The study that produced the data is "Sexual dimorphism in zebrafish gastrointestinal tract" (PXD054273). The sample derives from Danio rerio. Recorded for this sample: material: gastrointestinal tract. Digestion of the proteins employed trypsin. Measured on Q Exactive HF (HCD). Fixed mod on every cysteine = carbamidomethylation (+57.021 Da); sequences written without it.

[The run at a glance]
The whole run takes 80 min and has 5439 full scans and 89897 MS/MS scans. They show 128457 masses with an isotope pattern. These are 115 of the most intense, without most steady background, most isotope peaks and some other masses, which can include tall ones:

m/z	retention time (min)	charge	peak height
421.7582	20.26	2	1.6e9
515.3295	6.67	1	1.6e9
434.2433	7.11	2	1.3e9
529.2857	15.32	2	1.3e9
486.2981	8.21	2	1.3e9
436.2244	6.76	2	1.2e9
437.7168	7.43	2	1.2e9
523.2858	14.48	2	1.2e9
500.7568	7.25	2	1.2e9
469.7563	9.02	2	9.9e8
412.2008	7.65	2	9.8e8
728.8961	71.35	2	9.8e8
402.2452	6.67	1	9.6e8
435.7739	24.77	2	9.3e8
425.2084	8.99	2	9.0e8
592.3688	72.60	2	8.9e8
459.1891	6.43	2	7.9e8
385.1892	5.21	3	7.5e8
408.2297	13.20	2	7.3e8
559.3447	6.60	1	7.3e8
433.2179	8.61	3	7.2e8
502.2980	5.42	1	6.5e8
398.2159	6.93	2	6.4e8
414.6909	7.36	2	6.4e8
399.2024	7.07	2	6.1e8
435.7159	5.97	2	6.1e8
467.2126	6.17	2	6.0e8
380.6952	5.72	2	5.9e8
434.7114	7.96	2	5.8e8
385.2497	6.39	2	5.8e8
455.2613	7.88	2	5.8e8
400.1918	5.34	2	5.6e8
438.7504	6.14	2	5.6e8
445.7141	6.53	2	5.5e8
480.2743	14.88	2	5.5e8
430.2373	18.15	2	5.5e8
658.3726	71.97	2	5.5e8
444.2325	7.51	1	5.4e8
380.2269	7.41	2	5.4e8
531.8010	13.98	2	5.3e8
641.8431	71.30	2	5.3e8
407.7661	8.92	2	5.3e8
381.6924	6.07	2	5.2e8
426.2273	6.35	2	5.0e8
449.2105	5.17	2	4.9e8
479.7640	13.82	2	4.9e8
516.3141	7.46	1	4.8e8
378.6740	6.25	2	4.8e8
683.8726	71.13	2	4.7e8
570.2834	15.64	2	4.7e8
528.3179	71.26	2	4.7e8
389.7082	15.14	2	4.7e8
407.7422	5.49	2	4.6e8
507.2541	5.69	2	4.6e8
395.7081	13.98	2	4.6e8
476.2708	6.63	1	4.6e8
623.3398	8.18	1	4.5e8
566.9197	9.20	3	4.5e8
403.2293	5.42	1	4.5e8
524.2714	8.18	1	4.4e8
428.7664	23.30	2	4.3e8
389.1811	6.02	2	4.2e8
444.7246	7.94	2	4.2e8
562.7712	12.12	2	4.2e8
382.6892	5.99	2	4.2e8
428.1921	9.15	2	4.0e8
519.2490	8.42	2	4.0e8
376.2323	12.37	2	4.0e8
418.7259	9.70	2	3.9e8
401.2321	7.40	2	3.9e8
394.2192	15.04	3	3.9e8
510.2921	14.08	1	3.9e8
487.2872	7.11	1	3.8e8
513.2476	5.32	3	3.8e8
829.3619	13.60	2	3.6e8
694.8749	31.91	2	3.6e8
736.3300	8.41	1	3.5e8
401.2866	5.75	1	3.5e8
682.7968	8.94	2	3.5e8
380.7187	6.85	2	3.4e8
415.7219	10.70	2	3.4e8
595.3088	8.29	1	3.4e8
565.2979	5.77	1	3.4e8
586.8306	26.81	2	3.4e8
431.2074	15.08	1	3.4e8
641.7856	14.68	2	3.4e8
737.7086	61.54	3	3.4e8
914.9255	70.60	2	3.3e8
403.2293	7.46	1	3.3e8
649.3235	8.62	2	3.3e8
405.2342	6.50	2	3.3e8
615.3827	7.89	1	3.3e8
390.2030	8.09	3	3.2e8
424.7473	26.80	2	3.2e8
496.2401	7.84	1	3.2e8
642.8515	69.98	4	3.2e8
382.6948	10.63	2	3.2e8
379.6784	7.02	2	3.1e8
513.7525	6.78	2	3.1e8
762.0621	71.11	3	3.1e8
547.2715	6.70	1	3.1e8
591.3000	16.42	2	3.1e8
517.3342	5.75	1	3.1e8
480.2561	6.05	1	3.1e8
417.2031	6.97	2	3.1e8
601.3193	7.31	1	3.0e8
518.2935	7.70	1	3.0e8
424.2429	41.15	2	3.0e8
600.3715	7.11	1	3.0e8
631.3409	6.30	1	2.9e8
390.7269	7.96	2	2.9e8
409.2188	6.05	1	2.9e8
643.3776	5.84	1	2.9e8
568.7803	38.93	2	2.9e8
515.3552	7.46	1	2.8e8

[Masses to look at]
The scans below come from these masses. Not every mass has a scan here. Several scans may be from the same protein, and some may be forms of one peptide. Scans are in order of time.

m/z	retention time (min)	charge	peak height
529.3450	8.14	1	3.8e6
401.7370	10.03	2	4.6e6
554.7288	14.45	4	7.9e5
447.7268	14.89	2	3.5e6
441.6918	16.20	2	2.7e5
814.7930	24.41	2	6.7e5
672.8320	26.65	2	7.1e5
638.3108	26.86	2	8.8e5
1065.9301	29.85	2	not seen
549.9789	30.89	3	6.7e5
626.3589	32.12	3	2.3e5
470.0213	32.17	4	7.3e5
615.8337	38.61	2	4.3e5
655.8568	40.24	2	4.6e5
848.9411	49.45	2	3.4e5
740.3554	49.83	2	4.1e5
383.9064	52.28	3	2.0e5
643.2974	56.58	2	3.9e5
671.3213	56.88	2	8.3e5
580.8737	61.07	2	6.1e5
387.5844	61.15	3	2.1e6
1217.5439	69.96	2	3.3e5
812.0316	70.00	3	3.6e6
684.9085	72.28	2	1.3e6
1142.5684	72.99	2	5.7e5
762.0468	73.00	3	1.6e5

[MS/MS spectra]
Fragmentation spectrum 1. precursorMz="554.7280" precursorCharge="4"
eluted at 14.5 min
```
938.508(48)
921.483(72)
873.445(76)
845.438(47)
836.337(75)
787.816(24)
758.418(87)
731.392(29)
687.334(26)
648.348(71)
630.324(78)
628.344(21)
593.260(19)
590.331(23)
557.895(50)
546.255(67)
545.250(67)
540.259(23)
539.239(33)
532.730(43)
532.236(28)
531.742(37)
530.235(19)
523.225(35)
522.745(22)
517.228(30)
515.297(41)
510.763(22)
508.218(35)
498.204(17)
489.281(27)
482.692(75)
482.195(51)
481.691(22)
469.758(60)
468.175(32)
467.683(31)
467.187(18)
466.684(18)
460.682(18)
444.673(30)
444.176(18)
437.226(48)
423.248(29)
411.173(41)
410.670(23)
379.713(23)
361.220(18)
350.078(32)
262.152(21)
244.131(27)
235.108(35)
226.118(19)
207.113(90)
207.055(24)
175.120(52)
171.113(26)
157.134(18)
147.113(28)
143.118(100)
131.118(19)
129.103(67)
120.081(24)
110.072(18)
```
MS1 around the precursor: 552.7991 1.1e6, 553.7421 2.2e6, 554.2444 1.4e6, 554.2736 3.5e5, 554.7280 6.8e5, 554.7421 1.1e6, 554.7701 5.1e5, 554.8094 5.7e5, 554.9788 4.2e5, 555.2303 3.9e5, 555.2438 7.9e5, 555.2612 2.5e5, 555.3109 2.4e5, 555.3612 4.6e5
Labelled peaks:
- 175.120: y(1) +R
- 787.816: y(13)²⁺
- 836.337: y(14)²⁺ +P
- 557.895: y(14)³⁺
- 545.250: b(5)
- 110.072: imm H
Possible identities:
* LCDGVPDCTDGRDEGPHCR (prob. 0.60)
Protein: Low-density lipoprotein receptor-related protein 1 isoform X1 (lrp1ab, A0A8M9PTJ2), if the peptide is right

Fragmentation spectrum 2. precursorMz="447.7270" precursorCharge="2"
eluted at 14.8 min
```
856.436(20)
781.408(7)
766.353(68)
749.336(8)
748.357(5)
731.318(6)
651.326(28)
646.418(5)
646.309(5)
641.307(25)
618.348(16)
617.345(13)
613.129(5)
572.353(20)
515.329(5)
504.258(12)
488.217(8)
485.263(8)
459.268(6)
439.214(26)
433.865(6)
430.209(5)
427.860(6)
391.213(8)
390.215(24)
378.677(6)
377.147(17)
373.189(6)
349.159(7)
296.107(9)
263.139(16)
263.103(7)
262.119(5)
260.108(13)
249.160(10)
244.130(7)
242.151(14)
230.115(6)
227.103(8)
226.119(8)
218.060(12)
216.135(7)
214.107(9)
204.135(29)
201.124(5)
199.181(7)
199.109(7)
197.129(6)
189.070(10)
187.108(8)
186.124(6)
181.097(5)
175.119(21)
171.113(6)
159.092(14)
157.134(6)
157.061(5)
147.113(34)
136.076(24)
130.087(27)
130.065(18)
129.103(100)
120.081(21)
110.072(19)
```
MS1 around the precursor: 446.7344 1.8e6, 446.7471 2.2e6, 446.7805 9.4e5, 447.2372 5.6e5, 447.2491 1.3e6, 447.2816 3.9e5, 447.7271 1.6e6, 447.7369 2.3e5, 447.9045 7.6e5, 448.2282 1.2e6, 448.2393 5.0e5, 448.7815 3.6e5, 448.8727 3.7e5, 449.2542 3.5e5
Labelled peaks:
- 147.113: y(1) +K
- 204.135: y(2) +G
- 390.215: y(3) +W
- 504.258: y(4) +N
- 651.326: y(5) +F
- 766.353: y(6) +D
- 244.130: b(2) +KD
- 129.103: y(1)-H2O
- 130.087: y(1)-NH3
- 186.124: y(2)-H2O
- 187.108: y(2)-NH3
- 226.119: b(2)-H2O
- 227.103: b(2)-NH3
- 373.189: b(3)-H2O
- 488.217: b(4)-NH3
- 731.318: b(6)-NH3
- 216.135: a(2)
- 439.214: parent-NH3²⁺
- 377.147: internal DFN
- 120.081: imm F
- 159.092: imm W
Possible identities:
* KDFNWGK (prob. 0.99)
Protein: Epoxide hydrolase (ephx1, Q7ZVB4)

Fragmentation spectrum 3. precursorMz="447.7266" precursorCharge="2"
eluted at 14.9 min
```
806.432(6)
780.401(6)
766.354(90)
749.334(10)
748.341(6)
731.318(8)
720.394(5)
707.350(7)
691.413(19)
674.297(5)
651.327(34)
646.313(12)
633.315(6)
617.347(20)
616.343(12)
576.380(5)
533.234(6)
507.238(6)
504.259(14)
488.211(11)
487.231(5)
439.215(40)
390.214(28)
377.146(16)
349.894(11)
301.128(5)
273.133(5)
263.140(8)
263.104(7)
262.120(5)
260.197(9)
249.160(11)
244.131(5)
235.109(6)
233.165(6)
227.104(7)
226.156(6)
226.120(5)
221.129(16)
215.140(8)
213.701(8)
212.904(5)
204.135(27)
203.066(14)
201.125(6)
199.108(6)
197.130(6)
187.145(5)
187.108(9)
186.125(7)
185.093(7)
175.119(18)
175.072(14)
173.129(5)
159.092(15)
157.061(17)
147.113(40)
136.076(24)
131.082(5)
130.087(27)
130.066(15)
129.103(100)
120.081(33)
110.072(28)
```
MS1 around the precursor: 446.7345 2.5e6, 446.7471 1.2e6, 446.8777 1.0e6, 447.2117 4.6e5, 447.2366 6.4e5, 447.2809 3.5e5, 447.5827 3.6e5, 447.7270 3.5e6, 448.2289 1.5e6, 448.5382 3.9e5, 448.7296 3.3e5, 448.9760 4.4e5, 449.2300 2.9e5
The same precursor as scan 2 and at about the same time. The peaks in common include that scan's b(2), y(1), y(2), y(3), y(4), y(5) and y(6).
Labelled peaks:
- 147.113: y(1) +K
- 204.135: y(2) +G
- 390.214: y(3) +W
- 504.259: y(4) +N
- 651.327: y(5) +F
- 766.354: y(6) +D
- 244.131: b(2) +KD
- 748.341: b(6)
- 129.103: y(1)-H2O
- 130.087: y(1)-NH3
- 186.125: y(2)-H2O
- 187.108: y(2)-NH3
- 749.334: y(6)-NH3
- 226.120: b(2)-H2O
- 227.104: b(2)-NH3
- 487.231: b(4)-H2O
- 488.211: b(4)-NH3
- 674.297: b(5)-NH3
- 731.318: b(6)-NH3
- 439.215: parent-NH3²⁺
- 235.109: internal DF-CO
- 262.120: internal FN
- 263.104: internal DF
- 273.133: internal NW-CO
- 301.128: internal NW
- 377.146: internal DFN
- 120.081: imm F
- 159.092: imm W
Possible identities:
* KDFNWGK (prob. 0.99)
Protein: Epoxide hydrolase (ephx1, Q7ZVB4)

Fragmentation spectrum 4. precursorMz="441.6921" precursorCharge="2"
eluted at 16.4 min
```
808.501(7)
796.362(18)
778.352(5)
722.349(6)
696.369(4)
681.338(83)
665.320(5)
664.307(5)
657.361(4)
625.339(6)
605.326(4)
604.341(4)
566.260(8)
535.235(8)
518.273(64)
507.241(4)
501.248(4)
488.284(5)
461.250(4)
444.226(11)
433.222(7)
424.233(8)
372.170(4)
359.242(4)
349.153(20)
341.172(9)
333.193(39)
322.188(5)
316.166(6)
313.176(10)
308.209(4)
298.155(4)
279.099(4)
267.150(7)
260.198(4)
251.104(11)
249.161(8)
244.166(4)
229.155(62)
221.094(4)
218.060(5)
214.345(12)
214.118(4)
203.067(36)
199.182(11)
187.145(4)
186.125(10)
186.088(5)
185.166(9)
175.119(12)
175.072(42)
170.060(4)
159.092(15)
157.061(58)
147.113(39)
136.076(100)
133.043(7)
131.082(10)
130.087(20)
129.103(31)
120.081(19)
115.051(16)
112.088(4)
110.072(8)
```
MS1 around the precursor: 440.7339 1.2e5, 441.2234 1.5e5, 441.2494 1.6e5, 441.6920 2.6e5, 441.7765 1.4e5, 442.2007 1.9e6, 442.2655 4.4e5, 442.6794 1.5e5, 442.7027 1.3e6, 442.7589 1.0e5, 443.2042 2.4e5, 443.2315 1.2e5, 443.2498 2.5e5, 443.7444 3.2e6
Labelled peaks:
- 175.119: y(1) +R
- 322.188: y(2) +F
- 566.260: y(4) +DE
- 665.320: y(5) +V
- 722.349: y(6) +G
- 218.060: b(2) +CG
- 433.222: y(3)-H2O
- 133.043: a(1)
- 112.088: imm R-NH3
- 120.081: imm F
Possible identities:
* CGVDEFR (prob. 0.90)
Protein: Low-density lipoprotein receptor-related protein 1 isoform X1 (lrp1ab, A0A8M9PTJ2)

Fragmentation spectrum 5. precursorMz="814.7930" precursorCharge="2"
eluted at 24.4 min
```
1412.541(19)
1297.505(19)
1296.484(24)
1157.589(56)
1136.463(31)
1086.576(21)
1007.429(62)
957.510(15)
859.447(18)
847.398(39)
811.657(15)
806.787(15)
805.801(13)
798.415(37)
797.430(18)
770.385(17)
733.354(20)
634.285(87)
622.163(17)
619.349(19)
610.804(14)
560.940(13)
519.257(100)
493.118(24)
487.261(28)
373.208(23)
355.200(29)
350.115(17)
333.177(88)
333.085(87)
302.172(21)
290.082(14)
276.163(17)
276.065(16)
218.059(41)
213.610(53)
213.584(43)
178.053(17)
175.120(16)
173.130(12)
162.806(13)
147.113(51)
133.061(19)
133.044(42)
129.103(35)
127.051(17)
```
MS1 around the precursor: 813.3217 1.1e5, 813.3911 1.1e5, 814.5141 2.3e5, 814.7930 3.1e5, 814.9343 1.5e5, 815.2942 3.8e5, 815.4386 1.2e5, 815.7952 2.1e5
Labelled peaks:
- 147.113: y(1) +K
- 333.177: y(3) +GE
- 519.257: y(4) +W
- 634.285: y(5) +D
- 733.354: y(6) +V
- 847.398: y(7) +N
- 1007.429: y(8) +C
- 1136.463: y(9) +E
- 218.059: b(2) +CG
- 333.085: b(3) +D
- 493.118: b(4) +C
- 622.163: b(5) +E
- 129.103: y(1)-H2O
- 133.044: a(1)
- 276.065: internal DC
- 290.082: internal CE
Possible identities:
* CGDCECNVDWGEK (prob. 0.99)
Protein: Tmem50a protein (tmem50a, Q803R8)

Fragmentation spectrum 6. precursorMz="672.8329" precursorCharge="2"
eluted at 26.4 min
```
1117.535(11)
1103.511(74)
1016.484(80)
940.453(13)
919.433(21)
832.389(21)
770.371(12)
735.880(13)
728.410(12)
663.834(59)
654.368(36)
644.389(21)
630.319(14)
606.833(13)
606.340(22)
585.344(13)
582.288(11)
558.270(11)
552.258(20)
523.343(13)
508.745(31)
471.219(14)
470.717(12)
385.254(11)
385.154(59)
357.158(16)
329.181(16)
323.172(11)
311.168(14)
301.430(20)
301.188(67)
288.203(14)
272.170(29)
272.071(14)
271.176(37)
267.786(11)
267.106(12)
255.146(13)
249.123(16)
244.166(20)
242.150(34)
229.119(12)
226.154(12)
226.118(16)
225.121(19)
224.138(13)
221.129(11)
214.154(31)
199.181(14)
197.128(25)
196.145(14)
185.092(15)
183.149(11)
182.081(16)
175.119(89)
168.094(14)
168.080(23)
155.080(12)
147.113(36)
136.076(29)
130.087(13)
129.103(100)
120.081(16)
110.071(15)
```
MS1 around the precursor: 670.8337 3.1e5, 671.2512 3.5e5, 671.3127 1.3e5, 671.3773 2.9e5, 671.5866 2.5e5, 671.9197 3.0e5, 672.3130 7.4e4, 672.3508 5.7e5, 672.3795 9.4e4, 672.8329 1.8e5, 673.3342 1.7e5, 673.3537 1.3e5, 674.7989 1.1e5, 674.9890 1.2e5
Labelled peaks:
- 175.119: y(1) +R
- 272.170: y(2) +P
- 385.254: y(3) +L
- 585.344: y(5) +AE
- 832.389: y(7) +CS
- 919.433: y(8) +S
- 1016.484: y(9) +P
- 508.745: y(9)²⁺
- 1103.511: y(10) +S
- 552.258: y(10)²⁺
- 242.150: b(2) +QL
- 329.181: b(3) +S
- 255.146: y(2)-NH3
- 654.368: y(6)-H2O
- 224.138: b(2)-H2O
- 225.121: b(2)-NH3
- 311.168: b(3)-H2O
- 214.154: a(2)
- 301.188: a(3)
- 663.834: parent-H2O²⁺
- 185.092: internal SP
Possible identities:
* QLSPSCSAELPR (prob. 0.99)
Protein: Niban apoptosis regulator 2b (niban2b, F1R7A2)

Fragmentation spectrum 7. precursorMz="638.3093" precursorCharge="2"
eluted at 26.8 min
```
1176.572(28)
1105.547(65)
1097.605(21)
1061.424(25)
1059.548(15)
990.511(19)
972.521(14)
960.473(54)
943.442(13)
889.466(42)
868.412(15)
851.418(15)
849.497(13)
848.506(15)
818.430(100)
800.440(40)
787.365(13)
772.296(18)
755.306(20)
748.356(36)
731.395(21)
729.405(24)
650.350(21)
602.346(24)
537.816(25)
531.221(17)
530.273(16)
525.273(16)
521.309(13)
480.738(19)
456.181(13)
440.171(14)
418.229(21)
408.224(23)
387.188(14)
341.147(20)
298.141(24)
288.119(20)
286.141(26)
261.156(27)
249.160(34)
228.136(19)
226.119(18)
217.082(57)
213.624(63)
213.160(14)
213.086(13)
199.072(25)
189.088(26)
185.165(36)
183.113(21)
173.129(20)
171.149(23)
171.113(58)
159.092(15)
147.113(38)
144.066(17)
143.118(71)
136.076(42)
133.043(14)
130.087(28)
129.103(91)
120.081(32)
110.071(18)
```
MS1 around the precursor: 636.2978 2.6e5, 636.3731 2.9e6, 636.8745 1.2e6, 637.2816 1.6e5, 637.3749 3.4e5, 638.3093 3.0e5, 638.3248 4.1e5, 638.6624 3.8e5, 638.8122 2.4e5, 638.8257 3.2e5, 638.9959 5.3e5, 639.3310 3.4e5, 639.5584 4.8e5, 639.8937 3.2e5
Labelled peaks:
- 147.113: y(1) +K
- 261.156: y(2) +N
- 408.224: y(3) +F
- 521.309: y(4) +I
- 729.405: y(6) +AH
- 800.440: y(7) +A
- 960.473: y(8) +C
- 480.738: y(8)²⁺
- 1059.548: y(9) +V
- 530.273: y(9)²⁺
- 217.082: b(2) +DT
- 755.306: b(7)
- 129.103: y(1)-H2O
- 130.087: y(1)-NH3
- 943.442: y(8)-NH3
- 199.072: b(2)-H2O
- 298.141: b(3)-H2O
- 189.088: a(2)
- 440.171: internal CAAH
- 110.071: imm H
- 120.081: imm F
- 133.043: imm C(cam)
Possible identities:
* DTVCAAHIFNK (prob. 0.99)
Protein: Epoxide hydrolase (ephx1, Q7ZVB4)

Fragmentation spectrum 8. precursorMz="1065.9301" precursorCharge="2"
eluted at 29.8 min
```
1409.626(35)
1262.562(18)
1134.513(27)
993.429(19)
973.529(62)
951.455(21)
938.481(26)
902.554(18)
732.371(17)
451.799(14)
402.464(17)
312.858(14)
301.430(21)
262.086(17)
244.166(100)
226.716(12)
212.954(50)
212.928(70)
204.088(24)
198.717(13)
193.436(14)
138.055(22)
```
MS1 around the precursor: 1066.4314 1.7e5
Labelled peaks:
- 244.166: y(2) +PK
- 732.371: y(6)
- 1134.513: y(9) +CQN
- 1262.562: y(10) +Q
- 1409.626: y(11) +F
- 262.086: b(2) +TC
Possible identities:
* TCDDTEFQCQNSQCIPK (prob. 0.90)
Protein: Low-density lipoprotein receptor-related protein 1 isoform X1 (lrp1ab, A0A8M9PTJ2)

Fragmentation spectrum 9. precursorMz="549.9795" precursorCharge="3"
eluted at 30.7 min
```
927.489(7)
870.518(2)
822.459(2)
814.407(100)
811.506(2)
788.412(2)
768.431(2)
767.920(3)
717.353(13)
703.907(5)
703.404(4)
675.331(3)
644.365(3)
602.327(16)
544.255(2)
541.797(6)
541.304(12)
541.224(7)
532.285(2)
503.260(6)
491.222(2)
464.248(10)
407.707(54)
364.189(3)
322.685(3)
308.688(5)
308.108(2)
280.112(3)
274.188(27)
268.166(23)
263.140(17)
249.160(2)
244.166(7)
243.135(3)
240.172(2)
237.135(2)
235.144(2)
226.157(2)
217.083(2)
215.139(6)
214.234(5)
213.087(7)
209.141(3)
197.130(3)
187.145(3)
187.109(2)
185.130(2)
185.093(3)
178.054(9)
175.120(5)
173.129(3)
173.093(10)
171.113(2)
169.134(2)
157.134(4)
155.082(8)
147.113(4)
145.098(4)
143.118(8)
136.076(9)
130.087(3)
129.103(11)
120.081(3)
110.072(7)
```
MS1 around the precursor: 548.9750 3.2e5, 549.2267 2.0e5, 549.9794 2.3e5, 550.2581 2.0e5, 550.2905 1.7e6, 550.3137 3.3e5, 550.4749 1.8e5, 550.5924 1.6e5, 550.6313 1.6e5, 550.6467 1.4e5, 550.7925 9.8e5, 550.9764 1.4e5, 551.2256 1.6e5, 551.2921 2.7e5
Labelled peaks:
- 147.113: y(1) +K
- 244.166: y(2) +P
- 870.518: y(7)
- 703.404: y(12)²⁺
- 767.920: y(13)²⁺ +E
- 243.135: b(2) +IE
- 129.103: y(1)-H2O
- 130.087: y(1)-NH3
- 226.157: y(2)-H2O
- 215.139: a(2)
- 110.072: imm H
- 136.076: imm Y
- 703.907: y(12)²⁺ isotope
Possible identities:
* IEGIDIHYVHVKPK (prob. 0.90)
Protein: Epoxide hydrolase (ephx1, Q7ZVB4)

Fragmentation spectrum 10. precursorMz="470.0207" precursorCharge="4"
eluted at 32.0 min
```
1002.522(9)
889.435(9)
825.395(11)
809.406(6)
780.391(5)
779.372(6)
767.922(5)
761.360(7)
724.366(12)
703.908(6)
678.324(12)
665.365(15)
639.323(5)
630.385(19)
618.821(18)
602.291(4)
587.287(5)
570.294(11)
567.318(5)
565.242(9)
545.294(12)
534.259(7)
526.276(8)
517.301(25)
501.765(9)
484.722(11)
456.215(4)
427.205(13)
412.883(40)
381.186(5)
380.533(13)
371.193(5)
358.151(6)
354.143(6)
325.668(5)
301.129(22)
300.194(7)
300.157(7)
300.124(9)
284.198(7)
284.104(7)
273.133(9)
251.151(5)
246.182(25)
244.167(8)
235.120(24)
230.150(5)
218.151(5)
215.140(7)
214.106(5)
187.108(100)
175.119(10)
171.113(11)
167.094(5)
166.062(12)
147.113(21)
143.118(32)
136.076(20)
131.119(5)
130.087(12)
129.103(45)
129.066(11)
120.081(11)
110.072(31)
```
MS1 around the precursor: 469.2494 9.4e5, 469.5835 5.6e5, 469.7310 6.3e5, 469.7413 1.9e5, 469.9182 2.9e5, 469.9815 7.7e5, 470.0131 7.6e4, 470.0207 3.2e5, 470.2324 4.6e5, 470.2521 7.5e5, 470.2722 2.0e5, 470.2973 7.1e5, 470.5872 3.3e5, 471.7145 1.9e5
Relative to scan 9, this peptide measures about 229.14 Da heavier. The peaks in common include scan 9's y(1), y(2) and y(13)²⁺.
Labelled peaks:
- 147.113: y(1) +K
- 244.167: y(2) +P
- 767.922: y(13)²⁺
- 230.150: b(2) +TK
- 129.103: y(1)-H2O
- 130.087: y(1)-NH3
- 110.072: imm H
- 136.076: imm Y
Possible identities:
* TKIEGIDIHYVHVKPK (prob. 0.90)
Protein: Epoxide hydrolase (ephx1, Q7ZVB4)
Probably co-isolated: SEHPNLTIGEIAK/3 at m/z 470.25, with y(2) 218.151, b(3) 354.143, y(5) 517.301, y(6) 630.385, b(6) 678.324, b(7) 779.372

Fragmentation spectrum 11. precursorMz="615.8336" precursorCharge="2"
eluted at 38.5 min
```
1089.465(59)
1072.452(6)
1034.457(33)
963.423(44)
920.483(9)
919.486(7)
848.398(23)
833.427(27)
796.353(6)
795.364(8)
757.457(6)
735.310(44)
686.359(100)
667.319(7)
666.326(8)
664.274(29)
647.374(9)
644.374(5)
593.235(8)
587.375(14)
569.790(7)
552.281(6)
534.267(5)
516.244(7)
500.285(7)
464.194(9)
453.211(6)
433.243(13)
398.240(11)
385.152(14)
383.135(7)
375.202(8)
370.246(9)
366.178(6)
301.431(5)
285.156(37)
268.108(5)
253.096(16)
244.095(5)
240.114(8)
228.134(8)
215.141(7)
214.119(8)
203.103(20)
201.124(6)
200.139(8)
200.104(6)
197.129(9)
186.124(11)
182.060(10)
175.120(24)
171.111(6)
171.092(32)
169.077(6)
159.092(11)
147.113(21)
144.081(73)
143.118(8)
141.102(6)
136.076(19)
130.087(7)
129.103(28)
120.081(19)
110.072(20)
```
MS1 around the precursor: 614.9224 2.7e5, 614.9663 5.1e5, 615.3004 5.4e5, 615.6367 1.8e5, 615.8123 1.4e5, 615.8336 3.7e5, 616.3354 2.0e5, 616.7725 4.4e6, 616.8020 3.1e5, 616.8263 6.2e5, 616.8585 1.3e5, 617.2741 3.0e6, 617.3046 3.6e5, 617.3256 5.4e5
Labelled peaks:
- 175.120: y(1) +R
- 686.359: y(7)
- 833.427: y(8) +F
- 171.111: b(2) +AV
- 285.156: b(3) +N
- 398.240: b(4) +L
- 143.118: a(2)
- 370.246: a(4)
- 375.202: internal NLF
- 120.081: imm F
Possible identities:
* AVNLFPAGTNAR (prob. 0.70)
Protein: DnaJ homolog subfamily C member 2 (dnajc2, Q6NWJ4), if the peptide is right
Probably co-isolated: HDLSVNEEGSQTISAQK/3 at m/z 614.97, with y(1) 147.113, b(3) 366.178, y(4) 433.243, b(4) 453.211, b(5) 552.281, y(6) 647.374, b(6) 666.326, b(7) 795.364, y(9) 919.486

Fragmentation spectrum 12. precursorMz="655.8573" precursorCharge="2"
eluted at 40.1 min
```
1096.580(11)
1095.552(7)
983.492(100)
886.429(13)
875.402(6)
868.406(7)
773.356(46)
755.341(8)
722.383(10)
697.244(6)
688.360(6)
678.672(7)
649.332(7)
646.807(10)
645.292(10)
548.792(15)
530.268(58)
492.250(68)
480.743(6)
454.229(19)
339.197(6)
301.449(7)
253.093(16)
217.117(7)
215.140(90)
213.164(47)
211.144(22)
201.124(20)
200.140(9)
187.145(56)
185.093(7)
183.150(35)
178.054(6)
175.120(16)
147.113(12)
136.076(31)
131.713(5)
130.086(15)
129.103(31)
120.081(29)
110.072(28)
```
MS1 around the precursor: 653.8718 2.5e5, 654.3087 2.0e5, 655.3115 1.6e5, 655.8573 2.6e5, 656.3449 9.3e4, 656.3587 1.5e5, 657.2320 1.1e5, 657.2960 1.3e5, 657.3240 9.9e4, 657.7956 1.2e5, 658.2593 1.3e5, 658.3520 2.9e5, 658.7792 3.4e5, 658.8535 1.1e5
Labelled peaks:
- 175.120: y(1) +R
- 530.268: y(5)
- 645.292: y(6) +D
- 773.356: y(7) +Q
- 983.492: y(9) +PI
- 492.250: y(9)²⁺
- 1096.580: y(10) +L
- 548.792: y(10)²⁺
- 215.140: b(2) +TL
- 755.341: y(7)-H2O
- 187.145: a(2)
- 183.150: internal LP-CO
- 185.093: internal PS
- 211.144: internal LP
- 454.229: internal PIQD
Possible identities:
* TLLPIQDPSGNR (prob. 0.99)
Protein: Epiplakin isoform X1 (eppk1, A0AC58HX54)

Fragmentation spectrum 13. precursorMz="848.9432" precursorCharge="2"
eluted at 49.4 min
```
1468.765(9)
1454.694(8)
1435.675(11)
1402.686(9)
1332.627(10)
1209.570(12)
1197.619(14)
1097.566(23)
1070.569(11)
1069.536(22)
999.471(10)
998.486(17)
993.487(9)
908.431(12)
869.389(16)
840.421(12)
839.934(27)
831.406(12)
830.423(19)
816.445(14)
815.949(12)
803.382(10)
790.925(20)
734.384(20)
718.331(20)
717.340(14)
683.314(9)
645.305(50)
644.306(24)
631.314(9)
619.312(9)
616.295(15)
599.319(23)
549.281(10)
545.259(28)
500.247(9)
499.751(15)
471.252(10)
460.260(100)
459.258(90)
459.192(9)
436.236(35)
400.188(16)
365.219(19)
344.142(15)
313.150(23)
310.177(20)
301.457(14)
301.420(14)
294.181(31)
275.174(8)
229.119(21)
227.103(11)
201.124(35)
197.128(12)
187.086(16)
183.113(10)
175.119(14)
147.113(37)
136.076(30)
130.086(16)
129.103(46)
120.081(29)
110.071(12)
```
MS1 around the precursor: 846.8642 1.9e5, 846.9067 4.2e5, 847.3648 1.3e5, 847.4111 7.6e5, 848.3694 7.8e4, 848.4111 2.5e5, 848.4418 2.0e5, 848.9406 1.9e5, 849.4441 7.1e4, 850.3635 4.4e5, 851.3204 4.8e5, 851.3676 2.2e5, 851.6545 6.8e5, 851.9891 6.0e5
Labelled peaks: nothing assigned
Possible identities: not identified

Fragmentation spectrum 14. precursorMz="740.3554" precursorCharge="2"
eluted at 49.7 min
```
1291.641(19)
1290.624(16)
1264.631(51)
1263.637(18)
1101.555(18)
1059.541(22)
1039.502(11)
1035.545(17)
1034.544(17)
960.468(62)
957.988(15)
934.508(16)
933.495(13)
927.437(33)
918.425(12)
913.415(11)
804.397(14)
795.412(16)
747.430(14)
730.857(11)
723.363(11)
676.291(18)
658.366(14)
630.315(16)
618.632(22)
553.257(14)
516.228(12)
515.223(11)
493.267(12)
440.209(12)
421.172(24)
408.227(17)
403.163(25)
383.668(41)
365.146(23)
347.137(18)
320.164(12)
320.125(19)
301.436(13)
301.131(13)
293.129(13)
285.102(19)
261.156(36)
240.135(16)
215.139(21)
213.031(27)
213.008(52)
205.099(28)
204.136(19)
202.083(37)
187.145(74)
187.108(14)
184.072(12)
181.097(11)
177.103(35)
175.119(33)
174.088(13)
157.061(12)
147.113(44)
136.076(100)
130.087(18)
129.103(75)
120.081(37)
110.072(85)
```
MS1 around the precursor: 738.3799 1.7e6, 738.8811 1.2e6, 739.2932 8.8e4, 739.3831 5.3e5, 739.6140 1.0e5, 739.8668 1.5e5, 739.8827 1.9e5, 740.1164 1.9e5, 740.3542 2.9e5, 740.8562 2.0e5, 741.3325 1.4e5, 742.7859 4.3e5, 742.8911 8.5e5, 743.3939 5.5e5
Relative to scan 7, this peptide measures about 204.09 Da heavier. Recurring here: scan 7's y(1), y(2), y(3), y(8) and y(9). Moved by the same mass: that scan's b(2) to 421.172 (b(4) here).
Labelled peaks:
- 147.113: y(1) +K
- 261.156: y(2) +N
- 408.227: y(3) +F
- 658.366: y(5) +HI
- 960.468: y(8) +CAA
- 1059.541: y(9) +V
- 205.099: b(2) +GF
- 320.125: b(3) +D
- 421.172: b(4) +T
- 129.103: y(1)-H2O
- 130.087: y(1)-NH3
- 403.163: b(4)-H2O
- 177.103: a(2)
- 110.072: imm H
- 120.081: imm F
Possible identities:
* GFDTVCAAHIFNK (prob. 0.99)
Protein: Epoxide hydrolase (ephx1, Q7ZVB4)

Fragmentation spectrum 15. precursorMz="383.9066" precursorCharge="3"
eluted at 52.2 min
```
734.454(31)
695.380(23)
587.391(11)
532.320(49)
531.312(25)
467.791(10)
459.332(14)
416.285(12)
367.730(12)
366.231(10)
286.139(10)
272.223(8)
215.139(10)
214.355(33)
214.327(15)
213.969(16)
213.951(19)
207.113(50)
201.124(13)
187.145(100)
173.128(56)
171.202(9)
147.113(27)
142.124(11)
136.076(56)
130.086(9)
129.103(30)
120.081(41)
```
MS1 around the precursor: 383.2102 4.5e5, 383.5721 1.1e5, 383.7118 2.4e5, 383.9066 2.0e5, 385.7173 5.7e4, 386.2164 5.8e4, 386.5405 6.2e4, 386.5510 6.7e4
Labelled peaks:
- 147.113: y(1) +K
- 459.332: y(4) +ALK
- 587.391: y(5) +Q
- 734.454: y(6) +F
- 367.730: y(6)²⁺
- 467.791: y(8)²⁺ +SL
- 215.139: b(2) +TI
- 129.103: y(1)-H2O
- 130.086: y(1)-NH3
- 187.145: a(2)
- 120.081: imm F
Possible identities:
* TISLFQALKK as its M+1 isotope (prob. 0.99)
Protein: Epiplakin isoform X1 (eppk1, A0AC58HX54)

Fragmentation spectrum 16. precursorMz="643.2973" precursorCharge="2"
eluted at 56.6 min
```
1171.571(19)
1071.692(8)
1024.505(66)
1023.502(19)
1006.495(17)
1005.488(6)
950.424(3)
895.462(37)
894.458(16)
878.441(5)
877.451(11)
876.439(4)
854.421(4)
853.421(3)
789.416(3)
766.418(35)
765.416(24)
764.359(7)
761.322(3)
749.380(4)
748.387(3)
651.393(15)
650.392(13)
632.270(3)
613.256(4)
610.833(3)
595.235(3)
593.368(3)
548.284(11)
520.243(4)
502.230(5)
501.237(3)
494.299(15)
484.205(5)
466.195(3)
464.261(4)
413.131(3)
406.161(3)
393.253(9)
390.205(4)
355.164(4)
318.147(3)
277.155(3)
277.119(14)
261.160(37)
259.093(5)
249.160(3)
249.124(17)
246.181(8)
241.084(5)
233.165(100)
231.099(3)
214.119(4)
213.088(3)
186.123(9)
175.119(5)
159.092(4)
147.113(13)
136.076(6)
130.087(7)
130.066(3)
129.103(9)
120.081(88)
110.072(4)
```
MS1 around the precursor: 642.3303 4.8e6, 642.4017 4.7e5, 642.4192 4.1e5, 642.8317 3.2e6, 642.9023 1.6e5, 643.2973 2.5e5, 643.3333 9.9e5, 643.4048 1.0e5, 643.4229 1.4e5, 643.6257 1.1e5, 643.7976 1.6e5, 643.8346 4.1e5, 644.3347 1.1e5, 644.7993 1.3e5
Labelled peaks:
- 175.119: y(1) +R
- 548.284: y(4) +PEF
- 764.359: y(6) +TD
- 950.424: y(7) +W
- 318.147: b(3)-H2O
- 120.081: imm F
- 159.092: imm W
Possible identities:
* FSTWTDPEFR (prob. 0.90)
Protein: Epoxide hydrolase (ephx1, Q7ZVB4)

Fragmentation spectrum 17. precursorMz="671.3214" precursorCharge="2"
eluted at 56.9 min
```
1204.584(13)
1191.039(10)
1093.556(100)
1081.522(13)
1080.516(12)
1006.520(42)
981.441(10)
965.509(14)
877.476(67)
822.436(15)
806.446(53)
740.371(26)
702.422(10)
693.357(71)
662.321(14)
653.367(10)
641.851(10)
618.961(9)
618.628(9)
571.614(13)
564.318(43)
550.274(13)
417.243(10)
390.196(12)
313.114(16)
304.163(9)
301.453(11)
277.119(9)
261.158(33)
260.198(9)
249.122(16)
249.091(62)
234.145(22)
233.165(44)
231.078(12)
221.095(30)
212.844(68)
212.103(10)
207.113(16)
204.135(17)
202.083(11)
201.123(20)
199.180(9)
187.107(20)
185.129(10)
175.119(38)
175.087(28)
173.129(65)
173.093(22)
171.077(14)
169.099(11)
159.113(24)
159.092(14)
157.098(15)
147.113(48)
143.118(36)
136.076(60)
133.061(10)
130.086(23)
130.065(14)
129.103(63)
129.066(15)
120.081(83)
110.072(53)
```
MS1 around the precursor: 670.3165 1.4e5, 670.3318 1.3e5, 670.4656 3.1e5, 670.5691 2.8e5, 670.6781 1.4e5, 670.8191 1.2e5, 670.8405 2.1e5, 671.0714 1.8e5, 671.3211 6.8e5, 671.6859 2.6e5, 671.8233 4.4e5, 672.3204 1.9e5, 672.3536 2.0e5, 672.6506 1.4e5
Labelled peaks:
- 175.119: y(1) +R
- 304.163: y(2) +E
- 417.243: y(3) +L
- 564.318: y(4) +F
- 693.357: y(5) +E
- 806.446: y(6) +I
- 877.476: y(7) +A
- 1006.520: y(8) +E
- 1093.556: y(9) +S
- 249.091: b(2) +M(+15.99)T
- 231.078: b(2)-H2O
- 221.095: a(2)
- 662.321: parent-H2O²⁺
- 120.081: imm F
Possible identities:
* M(+15.99)TSEAIEFLER (prob. 0.99)
Protein: Steryl-sulfatase isoform X1 (sts, A0ACD6B647)

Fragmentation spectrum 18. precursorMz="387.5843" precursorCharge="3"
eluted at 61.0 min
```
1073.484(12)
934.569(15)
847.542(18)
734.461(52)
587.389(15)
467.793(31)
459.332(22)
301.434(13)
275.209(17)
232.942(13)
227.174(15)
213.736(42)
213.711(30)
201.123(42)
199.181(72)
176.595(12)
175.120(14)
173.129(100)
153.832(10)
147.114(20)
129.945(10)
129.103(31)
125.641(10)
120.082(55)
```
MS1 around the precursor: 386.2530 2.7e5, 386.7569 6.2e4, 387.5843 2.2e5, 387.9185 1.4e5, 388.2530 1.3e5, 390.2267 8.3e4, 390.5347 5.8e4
Labelled peaks:
- 147.114: y(1) +K
- 275.209: y(2) +K
- 459.332: y(4) +AL
- 587.389: y(5) +Q
- 734.461: y(6) +F
- 847.542: y(7) +L
- 934.569: y(8) +S
- 467.793: y(8)²⁺
- 227.174: b(2) +II
- 129.103: y(1)-H2O
- 199.181: a(2)
- 173.129: internal IS-CO
- 201.123: internal IS
- 120.082: imm F
Possible identities:
* IISLFQALKK (prob. 0.99)
Protein: Epiplakin isoform X1 (eppk1, A0AC58HX54)

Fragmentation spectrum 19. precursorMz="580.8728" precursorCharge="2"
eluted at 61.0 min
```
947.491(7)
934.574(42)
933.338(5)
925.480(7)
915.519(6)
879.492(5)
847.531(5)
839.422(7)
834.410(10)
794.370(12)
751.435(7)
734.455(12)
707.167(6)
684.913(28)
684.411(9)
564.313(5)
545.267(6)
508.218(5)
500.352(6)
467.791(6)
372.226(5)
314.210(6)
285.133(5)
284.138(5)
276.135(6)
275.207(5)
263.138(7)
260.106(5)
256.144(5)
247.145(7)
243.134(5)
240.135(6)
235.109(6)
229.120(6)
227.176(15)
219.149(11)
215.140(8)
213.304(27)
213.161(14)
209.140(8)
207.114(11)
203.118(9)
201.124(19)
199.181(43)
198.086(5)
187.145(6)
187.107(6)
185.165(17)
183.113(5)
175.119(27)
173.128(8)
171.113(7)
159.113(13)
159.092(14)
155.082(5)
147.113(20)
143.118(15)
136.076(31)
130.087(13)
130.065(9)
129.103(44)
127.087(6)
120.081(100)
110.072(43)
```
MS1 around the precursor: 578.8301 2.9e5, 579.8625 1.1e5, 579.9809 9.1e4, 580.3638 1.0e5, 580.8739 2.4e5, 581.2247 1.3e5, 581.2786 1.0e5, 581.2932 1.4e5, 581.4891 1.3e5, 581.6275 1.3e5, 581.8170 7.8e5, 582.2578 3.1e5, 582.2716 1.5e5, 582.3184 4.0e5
The same neutral mass as scan 18, at another charge and at about the same time. Shared peaks include scan 18's b(2), y(1), y(2), y(6), y(7), y(8) and y(8)²⁺.
Labelled peaks:
- 147.113: y(1) +K
- 275.207: y(2) +K
- 734.455: y(6)
- 847.531: y(7) +L
- 934.574: y(8) +S
- 467.791: y(8)²⁺
- 227.176: b(2) +II
- 314.210: b(3) +S
- 129.103: y(1)-H2O
- 130.087: y(1)-NH3
- 684.411: b(6)-H2O
- 199.181: a(2)
- 120.081: imm F
Possible identities:
* IISLFQALKK (prob. 0.98)
Protein: Epiplakin isoform X1 (eppk1, A0AC58HX54)

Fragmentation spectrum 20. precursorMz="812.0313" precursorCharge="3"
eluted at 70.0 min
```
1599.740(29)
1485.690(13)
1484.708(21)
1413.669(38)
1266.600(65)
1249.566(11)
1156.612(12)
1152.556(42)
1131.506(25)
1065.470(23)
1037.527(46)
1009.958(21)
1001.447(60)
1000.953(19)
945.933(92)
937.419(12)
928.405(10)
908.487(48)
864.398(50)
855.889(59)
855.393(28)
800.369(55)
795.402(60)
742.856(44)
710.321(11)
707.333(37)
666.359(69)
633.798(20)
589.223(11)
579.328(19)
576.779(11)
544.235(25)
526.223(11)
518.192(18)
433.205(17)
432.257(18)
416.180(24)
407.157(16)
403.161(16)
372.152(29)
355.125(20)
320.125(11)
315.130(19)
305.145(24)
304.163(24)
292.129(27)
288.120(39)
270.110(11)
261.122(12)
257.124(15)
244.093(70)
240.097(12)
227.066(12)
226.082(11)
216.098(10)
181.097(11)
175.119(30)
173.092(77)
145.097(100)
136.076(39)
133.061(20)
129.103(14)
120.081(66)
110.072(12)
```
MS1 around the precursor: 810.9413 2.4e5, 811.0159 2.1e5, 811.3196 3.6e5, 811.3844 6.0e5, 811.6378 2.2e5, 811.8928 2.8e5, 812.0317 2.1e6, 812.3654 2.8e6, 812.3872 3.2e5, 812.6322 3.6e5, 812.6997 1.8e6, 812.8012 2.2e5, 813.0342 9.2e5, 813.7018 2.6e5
Labelled peaks:
- 175.119: y(1) +R
- 304.163: y(2) +E
- 432.257: y(3) +K
- 579.328: y(4) +F
- 666.359: y(5) +S
- 795.402: y(6) +E
- 908.487: y(7) +L
- 1037.527: y(8) +E
- 1152.556: y(9) +D
- 576.779: y(9)²⁺
- 1266.600: y(10) +N
- 633.798: y(10)²⁺
- 1413.669: y(11) +F
- 707.333: y(11)²⁺
- 1484.708: y(12) +A
- 742.856: y(12)²⁺
- 1599.740: y(13) +D
- 800.369: y(13)²⁺
- 864.398: y(14)²⁺ +Q
- 945.933: y(15)²⁺ +Y
- 1009.958: y(16)²⁺ +Q
- 1131.506: y(18)²⁺ +DQ
- 173.092: b(2) +TA
- 288.120: b(3) +D
- 416.180: b(4) +Q
- 544.235: b(5) +Q
- 1249.566: y(10)-NH3
- 855.393: y(14)-H2O²⁺
- 855.889: y(14)-NH3²⁺
- 937.419: y(15)-NH3²⁺
- 1000.953: y(16)-H2O²⁺
- 1001.447: y(16)-NH3²⁺
- 1065.470: y(17)-NH3²⁺
- 270.110: b(3)-H2O
- 526.223: b(5)-H2O
- 145.097: a(2)
- 216.098: internal DQ-CO
- 244.093: internal DQ
- 257.124: internal QQ
- 292.129: internal QY
- 315.130: internal ADQ
- 372.152: internal DQQ
- 407.157: internal YQD
- 120.081: imm F
- 136.076: imm Y
Possible identities:
* TADQQYQDAFNDELESFKER (prob. 0.99)
Protein: Hsp90 co-chaperone Cdc37 (cdc37, Q7ZV56)

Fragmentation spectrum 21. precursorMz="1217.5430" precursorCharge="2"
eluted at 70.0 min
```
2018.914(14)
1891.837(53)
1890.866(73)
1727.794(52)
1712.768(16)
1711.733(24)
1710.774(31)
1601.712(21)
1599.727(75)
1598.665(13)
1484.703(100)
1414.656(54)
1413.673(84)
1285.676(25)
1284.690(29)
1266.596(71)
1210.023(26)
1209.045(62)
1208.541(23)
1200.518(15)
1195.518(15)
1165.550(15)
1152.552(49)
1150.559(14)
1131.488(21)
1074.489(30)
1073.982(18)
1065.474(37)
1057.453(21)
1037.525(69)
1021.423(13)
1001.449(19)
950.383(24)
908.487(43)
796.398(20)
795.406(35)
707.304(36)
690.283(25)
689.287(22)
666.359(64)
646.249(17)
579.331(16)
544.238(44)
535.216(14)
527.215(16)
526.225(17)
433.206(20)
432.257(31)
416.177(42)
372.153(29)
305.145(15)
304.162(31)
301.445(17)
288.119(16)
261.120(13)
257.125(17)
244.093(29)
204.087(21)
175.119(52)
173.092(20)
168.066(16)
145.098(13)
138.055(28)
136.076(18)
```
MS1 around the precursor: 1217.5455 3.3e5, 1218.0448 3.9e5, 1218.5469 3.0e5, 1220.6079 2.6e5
Same neutral mass as scan 20, at another charge and at about the same time. The peaks in common include scan 20's y(7), y(8), y(9), y(10), y(11), y(12), y(13) and y(18)²⁺.
Labelled peaks:
- 175.119: y(1) +R
- 304.162: y(2) +E
- 432.257: y(3) +K
- 579.331: y(4) +F
- 666.359: y(5) +S
- 795.406: y(6) +E
- 908.487: y(7) +L
- 1037.525: y(8) +E
- 1152.552: y(9) +D
- 1266.596: y(10) +N
- 1413.673: y(11) +F
- 1484.703: y(12) +A
- 1599.727: y(13) +D
- 1727.794: y(14) +Q
- 1890.866: y(15) +Y
- 2018.914: y(16) +Q
- 1073.982: y(17)²⁺ +Q
- 1131.488: y(18)²⁺ +D
- 173.092: b(2) +TA
- 288.119: b(3) +D
- 416.177: b(4) +Q
- 544.238: b(5) +Q
- 707.304: b(6) +Y
- 950.383: b(8) +QD
- 1021.423: b(9) +A
- 1710.774: y(14)-NH3
- 1001.449: y(16)-NH3²⁺
- 1065.474: y(17)-NH3²⁺
- 526.225: b(5)-H2O
- 527.215: b(5)-NH3
- 689.287: b(6)-H2O
- 690.283: b(6)-NH3
- 1057.453: b(18)-NH3²⁺
- 145.098: a(2)
- 1208.541: parent-H2O²⁺
- 1209.045: parent-NH3²⁺
- 244.093: internal DQ
- 257.125: internal QQ
- 372.153: internal DQQ
- 535.216: internal DQQY
- 136.076: imm Y
- 1074.489: y(17)²⁺ isotope
Possible identities:
* TADQQYQDAFNDELESFKER (prob. 0.99)
Protein: Hsp90 co-chaperone Cdc37 (cdc37, Q7ZV56)

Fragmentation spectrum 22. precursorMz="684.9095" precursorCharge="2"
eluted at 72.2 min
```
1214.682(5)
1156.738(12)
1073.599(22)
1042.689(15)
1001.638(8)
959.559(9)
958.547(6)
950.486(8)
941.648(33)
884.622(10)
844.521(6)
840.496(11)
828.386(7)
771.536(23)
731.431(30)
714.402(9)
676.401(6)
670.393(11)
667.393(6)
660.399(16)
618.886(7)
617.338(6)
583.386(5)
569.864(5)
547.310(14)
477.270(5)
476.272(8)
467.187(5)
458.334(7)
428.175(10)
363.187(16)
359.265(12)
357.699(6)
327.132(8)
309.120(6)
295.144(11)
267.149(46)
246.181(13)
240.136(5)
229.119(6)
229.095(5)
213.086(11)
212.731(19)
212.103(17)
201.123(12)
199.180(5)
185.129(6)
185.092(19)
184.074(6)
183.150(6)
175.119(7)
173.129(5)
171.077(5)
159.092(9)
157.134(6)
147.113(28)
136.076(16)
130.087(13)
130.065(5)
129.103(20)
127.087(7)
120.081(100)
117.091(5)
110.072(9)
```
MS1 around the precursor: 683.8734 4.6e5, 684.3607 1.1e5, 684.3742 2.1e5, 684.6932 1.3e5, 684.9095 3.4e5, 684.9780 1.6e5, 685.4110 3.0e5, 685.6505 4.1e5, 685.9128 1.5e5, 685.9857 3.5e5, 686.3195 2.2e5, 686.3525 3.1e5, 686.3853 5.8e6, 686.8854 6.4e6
Labelled peaks:
- 147.113: y(1) +K
- 246.181: y(2) +V
- 359.265: y(3) +I
- 458.334: y(4) +V
- 771.536: y(7) +SLL
- 884.622: y(8) +L
- 941.648: y(9) +G
- 1042.689: y(10) +T
- 1156.738: y(11) +N
- 213.086: b(2) +DP
- 327.132: b(3) +N
- 428.175: b(4) +T
- 129.103: y(1)-H2O
- 130.087: y(1)-NH3
- 569.864: y(11)-H2O²⁺
- 618.886: y(12)-NH3²⁺
- 309.120: b(3)-H2O
- 467.187: b(5)-H2O
- 185.092: a(2)
- 676.401: parent-NH3²⁺
Possible identities:
* DPNTGLSLLVIVK (prob. 0.99)
Protein: Epiplakin isoform X1 (eppk1, A0AC58HX54)
Probably co-isolated: FFNNLALALSEK/2 at m/z 683.88, with b(2) 295.144, y(3) 363.187, y(4) 476.272, y(5) 547.310, y(6) 660.399, y(7) 731.431, y(8) 844.521

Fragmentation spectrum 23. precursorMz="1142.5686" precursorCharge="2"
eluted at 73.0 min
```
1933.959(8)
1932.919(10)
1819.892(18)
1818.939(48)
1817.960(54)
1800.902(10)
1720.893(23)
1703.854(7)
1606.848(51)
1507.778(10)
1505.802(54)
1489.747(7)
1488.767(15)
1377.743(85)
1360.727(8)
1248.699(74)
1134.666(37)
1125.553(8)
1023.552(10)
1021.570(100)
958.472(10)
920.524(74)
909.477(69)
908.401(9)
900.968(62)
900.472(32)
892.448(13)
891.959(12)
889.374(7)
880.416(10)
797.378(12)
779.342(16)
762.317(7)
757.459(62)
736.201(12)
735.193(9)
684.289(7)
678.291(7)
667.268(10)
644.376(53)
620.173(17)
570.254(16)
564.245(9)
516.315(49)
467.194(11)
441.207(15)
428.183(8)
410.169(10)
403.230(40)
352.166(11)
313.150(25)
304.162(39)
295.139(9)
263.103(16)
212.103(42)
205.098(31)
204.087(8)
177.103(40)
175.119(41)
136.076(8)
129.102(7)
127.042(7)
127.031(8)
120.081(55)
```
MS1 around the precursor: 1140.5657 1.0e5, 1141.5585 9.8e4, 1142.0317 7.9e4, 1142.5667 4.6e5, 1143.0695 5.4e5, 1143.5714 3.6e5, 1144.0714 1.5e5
Labelled peaks:
- 175.119: y(1) +R
- 304.162: y(2) +E
- 403.230: y(3) +V
- 516.315: y(4) +L
- 644.376: y(5) +Q
- 757.459: y(6) +L
- 920.524: y(7) +Y
- 1021.570: y(8) +T
- 1134.666: y(9) +L
- 1248.699: y(10) +N
- 1377.743: y(11) +E
- 1505.802: y(12) +Q
- 1606.848: y(13) +T
- 1720.893: y(14) +N
- 1817.960: y(15) +P
- 909.477: y(15)²⁺
- 205.098: b(2) +GF
- 352.166: b(3) +F
- 467.194: b(4) +D
- 564.245: b(5) +P
- 678.291: b(6) +N
- 779.342: b(7) +T
- 1360.727: y(11)-NH3
- 1488.767: y(12)-NH3
- 1703.854: y(14)-NH3
- 900.472: y(15)-H2O²⁺
- 900.968: y(15)-NH3²⁺
- 958.472: y(16)-NH3²⁺
- 762.317: b(7)-NH3
- 177.103: a(2)
- 212.103: internal PN
- 263.103: internal FD
- 295.139: internal PNT-H2O
- 313.150: internal PNT
- 428.183: internal DPNT
- 570.254: internal PNTQE
- 120.081: imm F
- 136.076: imm Y
Possible identities:
* GFFDPNTQENLTYLQLVER (prob. 0.99)
Protein: Epiplakin isoform X1 (eppk1, A0AC58HX54)

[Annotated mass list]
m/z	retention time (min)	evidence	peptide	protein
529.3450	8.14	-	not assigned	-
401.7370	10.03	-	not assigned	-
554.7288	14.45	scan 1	LCDGVPDCTDGRDEGPHCR (uncertain)	lrp1ab, if the peptide is right
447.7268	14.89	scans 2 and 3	KDFNWGK	ephx1
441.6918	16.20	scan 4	CGVDEFR	lrp1ab
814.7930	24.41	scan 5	CGDCECNVDWGEK	tmem50a
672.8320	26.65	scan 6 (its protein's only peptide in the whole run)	QLSPSCSAELPR	niban2b (rests on one peptide)
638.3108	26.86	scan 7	DTVCAAHIFNK	ephx1
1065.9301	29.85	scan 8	TCDDTEFQCQNSQCIPK	lrp1ab
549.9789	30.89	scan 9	IEGIDIHYVHVKPK	ephx1
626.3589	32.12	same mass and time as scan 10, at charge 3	TKIEGIDIHYVHVKPK	ephx1
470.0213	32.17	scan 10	TKIEGIDIHYVHVKPK	ephx1
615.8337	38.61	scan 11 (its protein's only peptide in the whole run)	AVNLFPAGTNAR (uncertain)	dnajc2, if the peptide is right (rests on one peptide)
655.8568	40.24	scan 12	TLLPIQDPSGNR	eppk1
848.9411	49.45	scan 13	not assigned	-
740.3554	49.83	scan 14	GFDTVCAAHIFNK	ephx1
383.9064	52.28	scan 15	TISLFQALKK as its M+1 isotope	eppk1
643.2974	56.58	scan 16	FSTWTDPEFR	ephx1
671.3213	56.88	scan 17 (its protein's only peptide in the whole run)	M(+15.99)TSEAIEFLER	sts (rests on one peptide)
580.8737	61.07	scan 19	IISLFQALKK	eppk1
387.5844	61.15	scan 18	IISLFQALKK	eppk1
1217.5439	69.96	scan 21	TADQQYQDAFNDELESFKER	cdc37
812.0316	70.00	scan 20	TADQQYQDAFNDELESFKER	cdc37
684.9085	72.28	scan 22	DPNTGLSLLVIVK	eppk1
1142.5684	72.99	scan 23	GFFDPNTQENLTYLQLVER	eppk1
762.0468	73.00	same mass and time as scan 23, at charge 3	GFFDPNTQENLTYLQLVER	eppk1

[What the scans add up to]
- Scans 2, 3, 7, 9, 10, 14 and 16: 6 peptides of Epoxide hydrolase (ephx1, Q7ZVB4). These scans cover residues 99-105, 118-133, 195-207 and 328-337 of its 456 residues.
- Scans 4 and 8: 2 peptides of Low-density lipoprotein receptor-related protein 1 isoform X1 (lrp1ab, A0A8M9PTJ2). These scans cover residues 2821-2837 and 3497-3503 of its 4562 residues. Scan 1 may belong here too.
- Scans 12, 15, 18, 19, 22 and 23: 5 peptides of Epiplakin isoform X1 (eppk1, A0AC58HX54). These scans cover residues 337-346, 432-443, 1985-1994, 2052-2070 and 2074-2086 of its 5476 residues.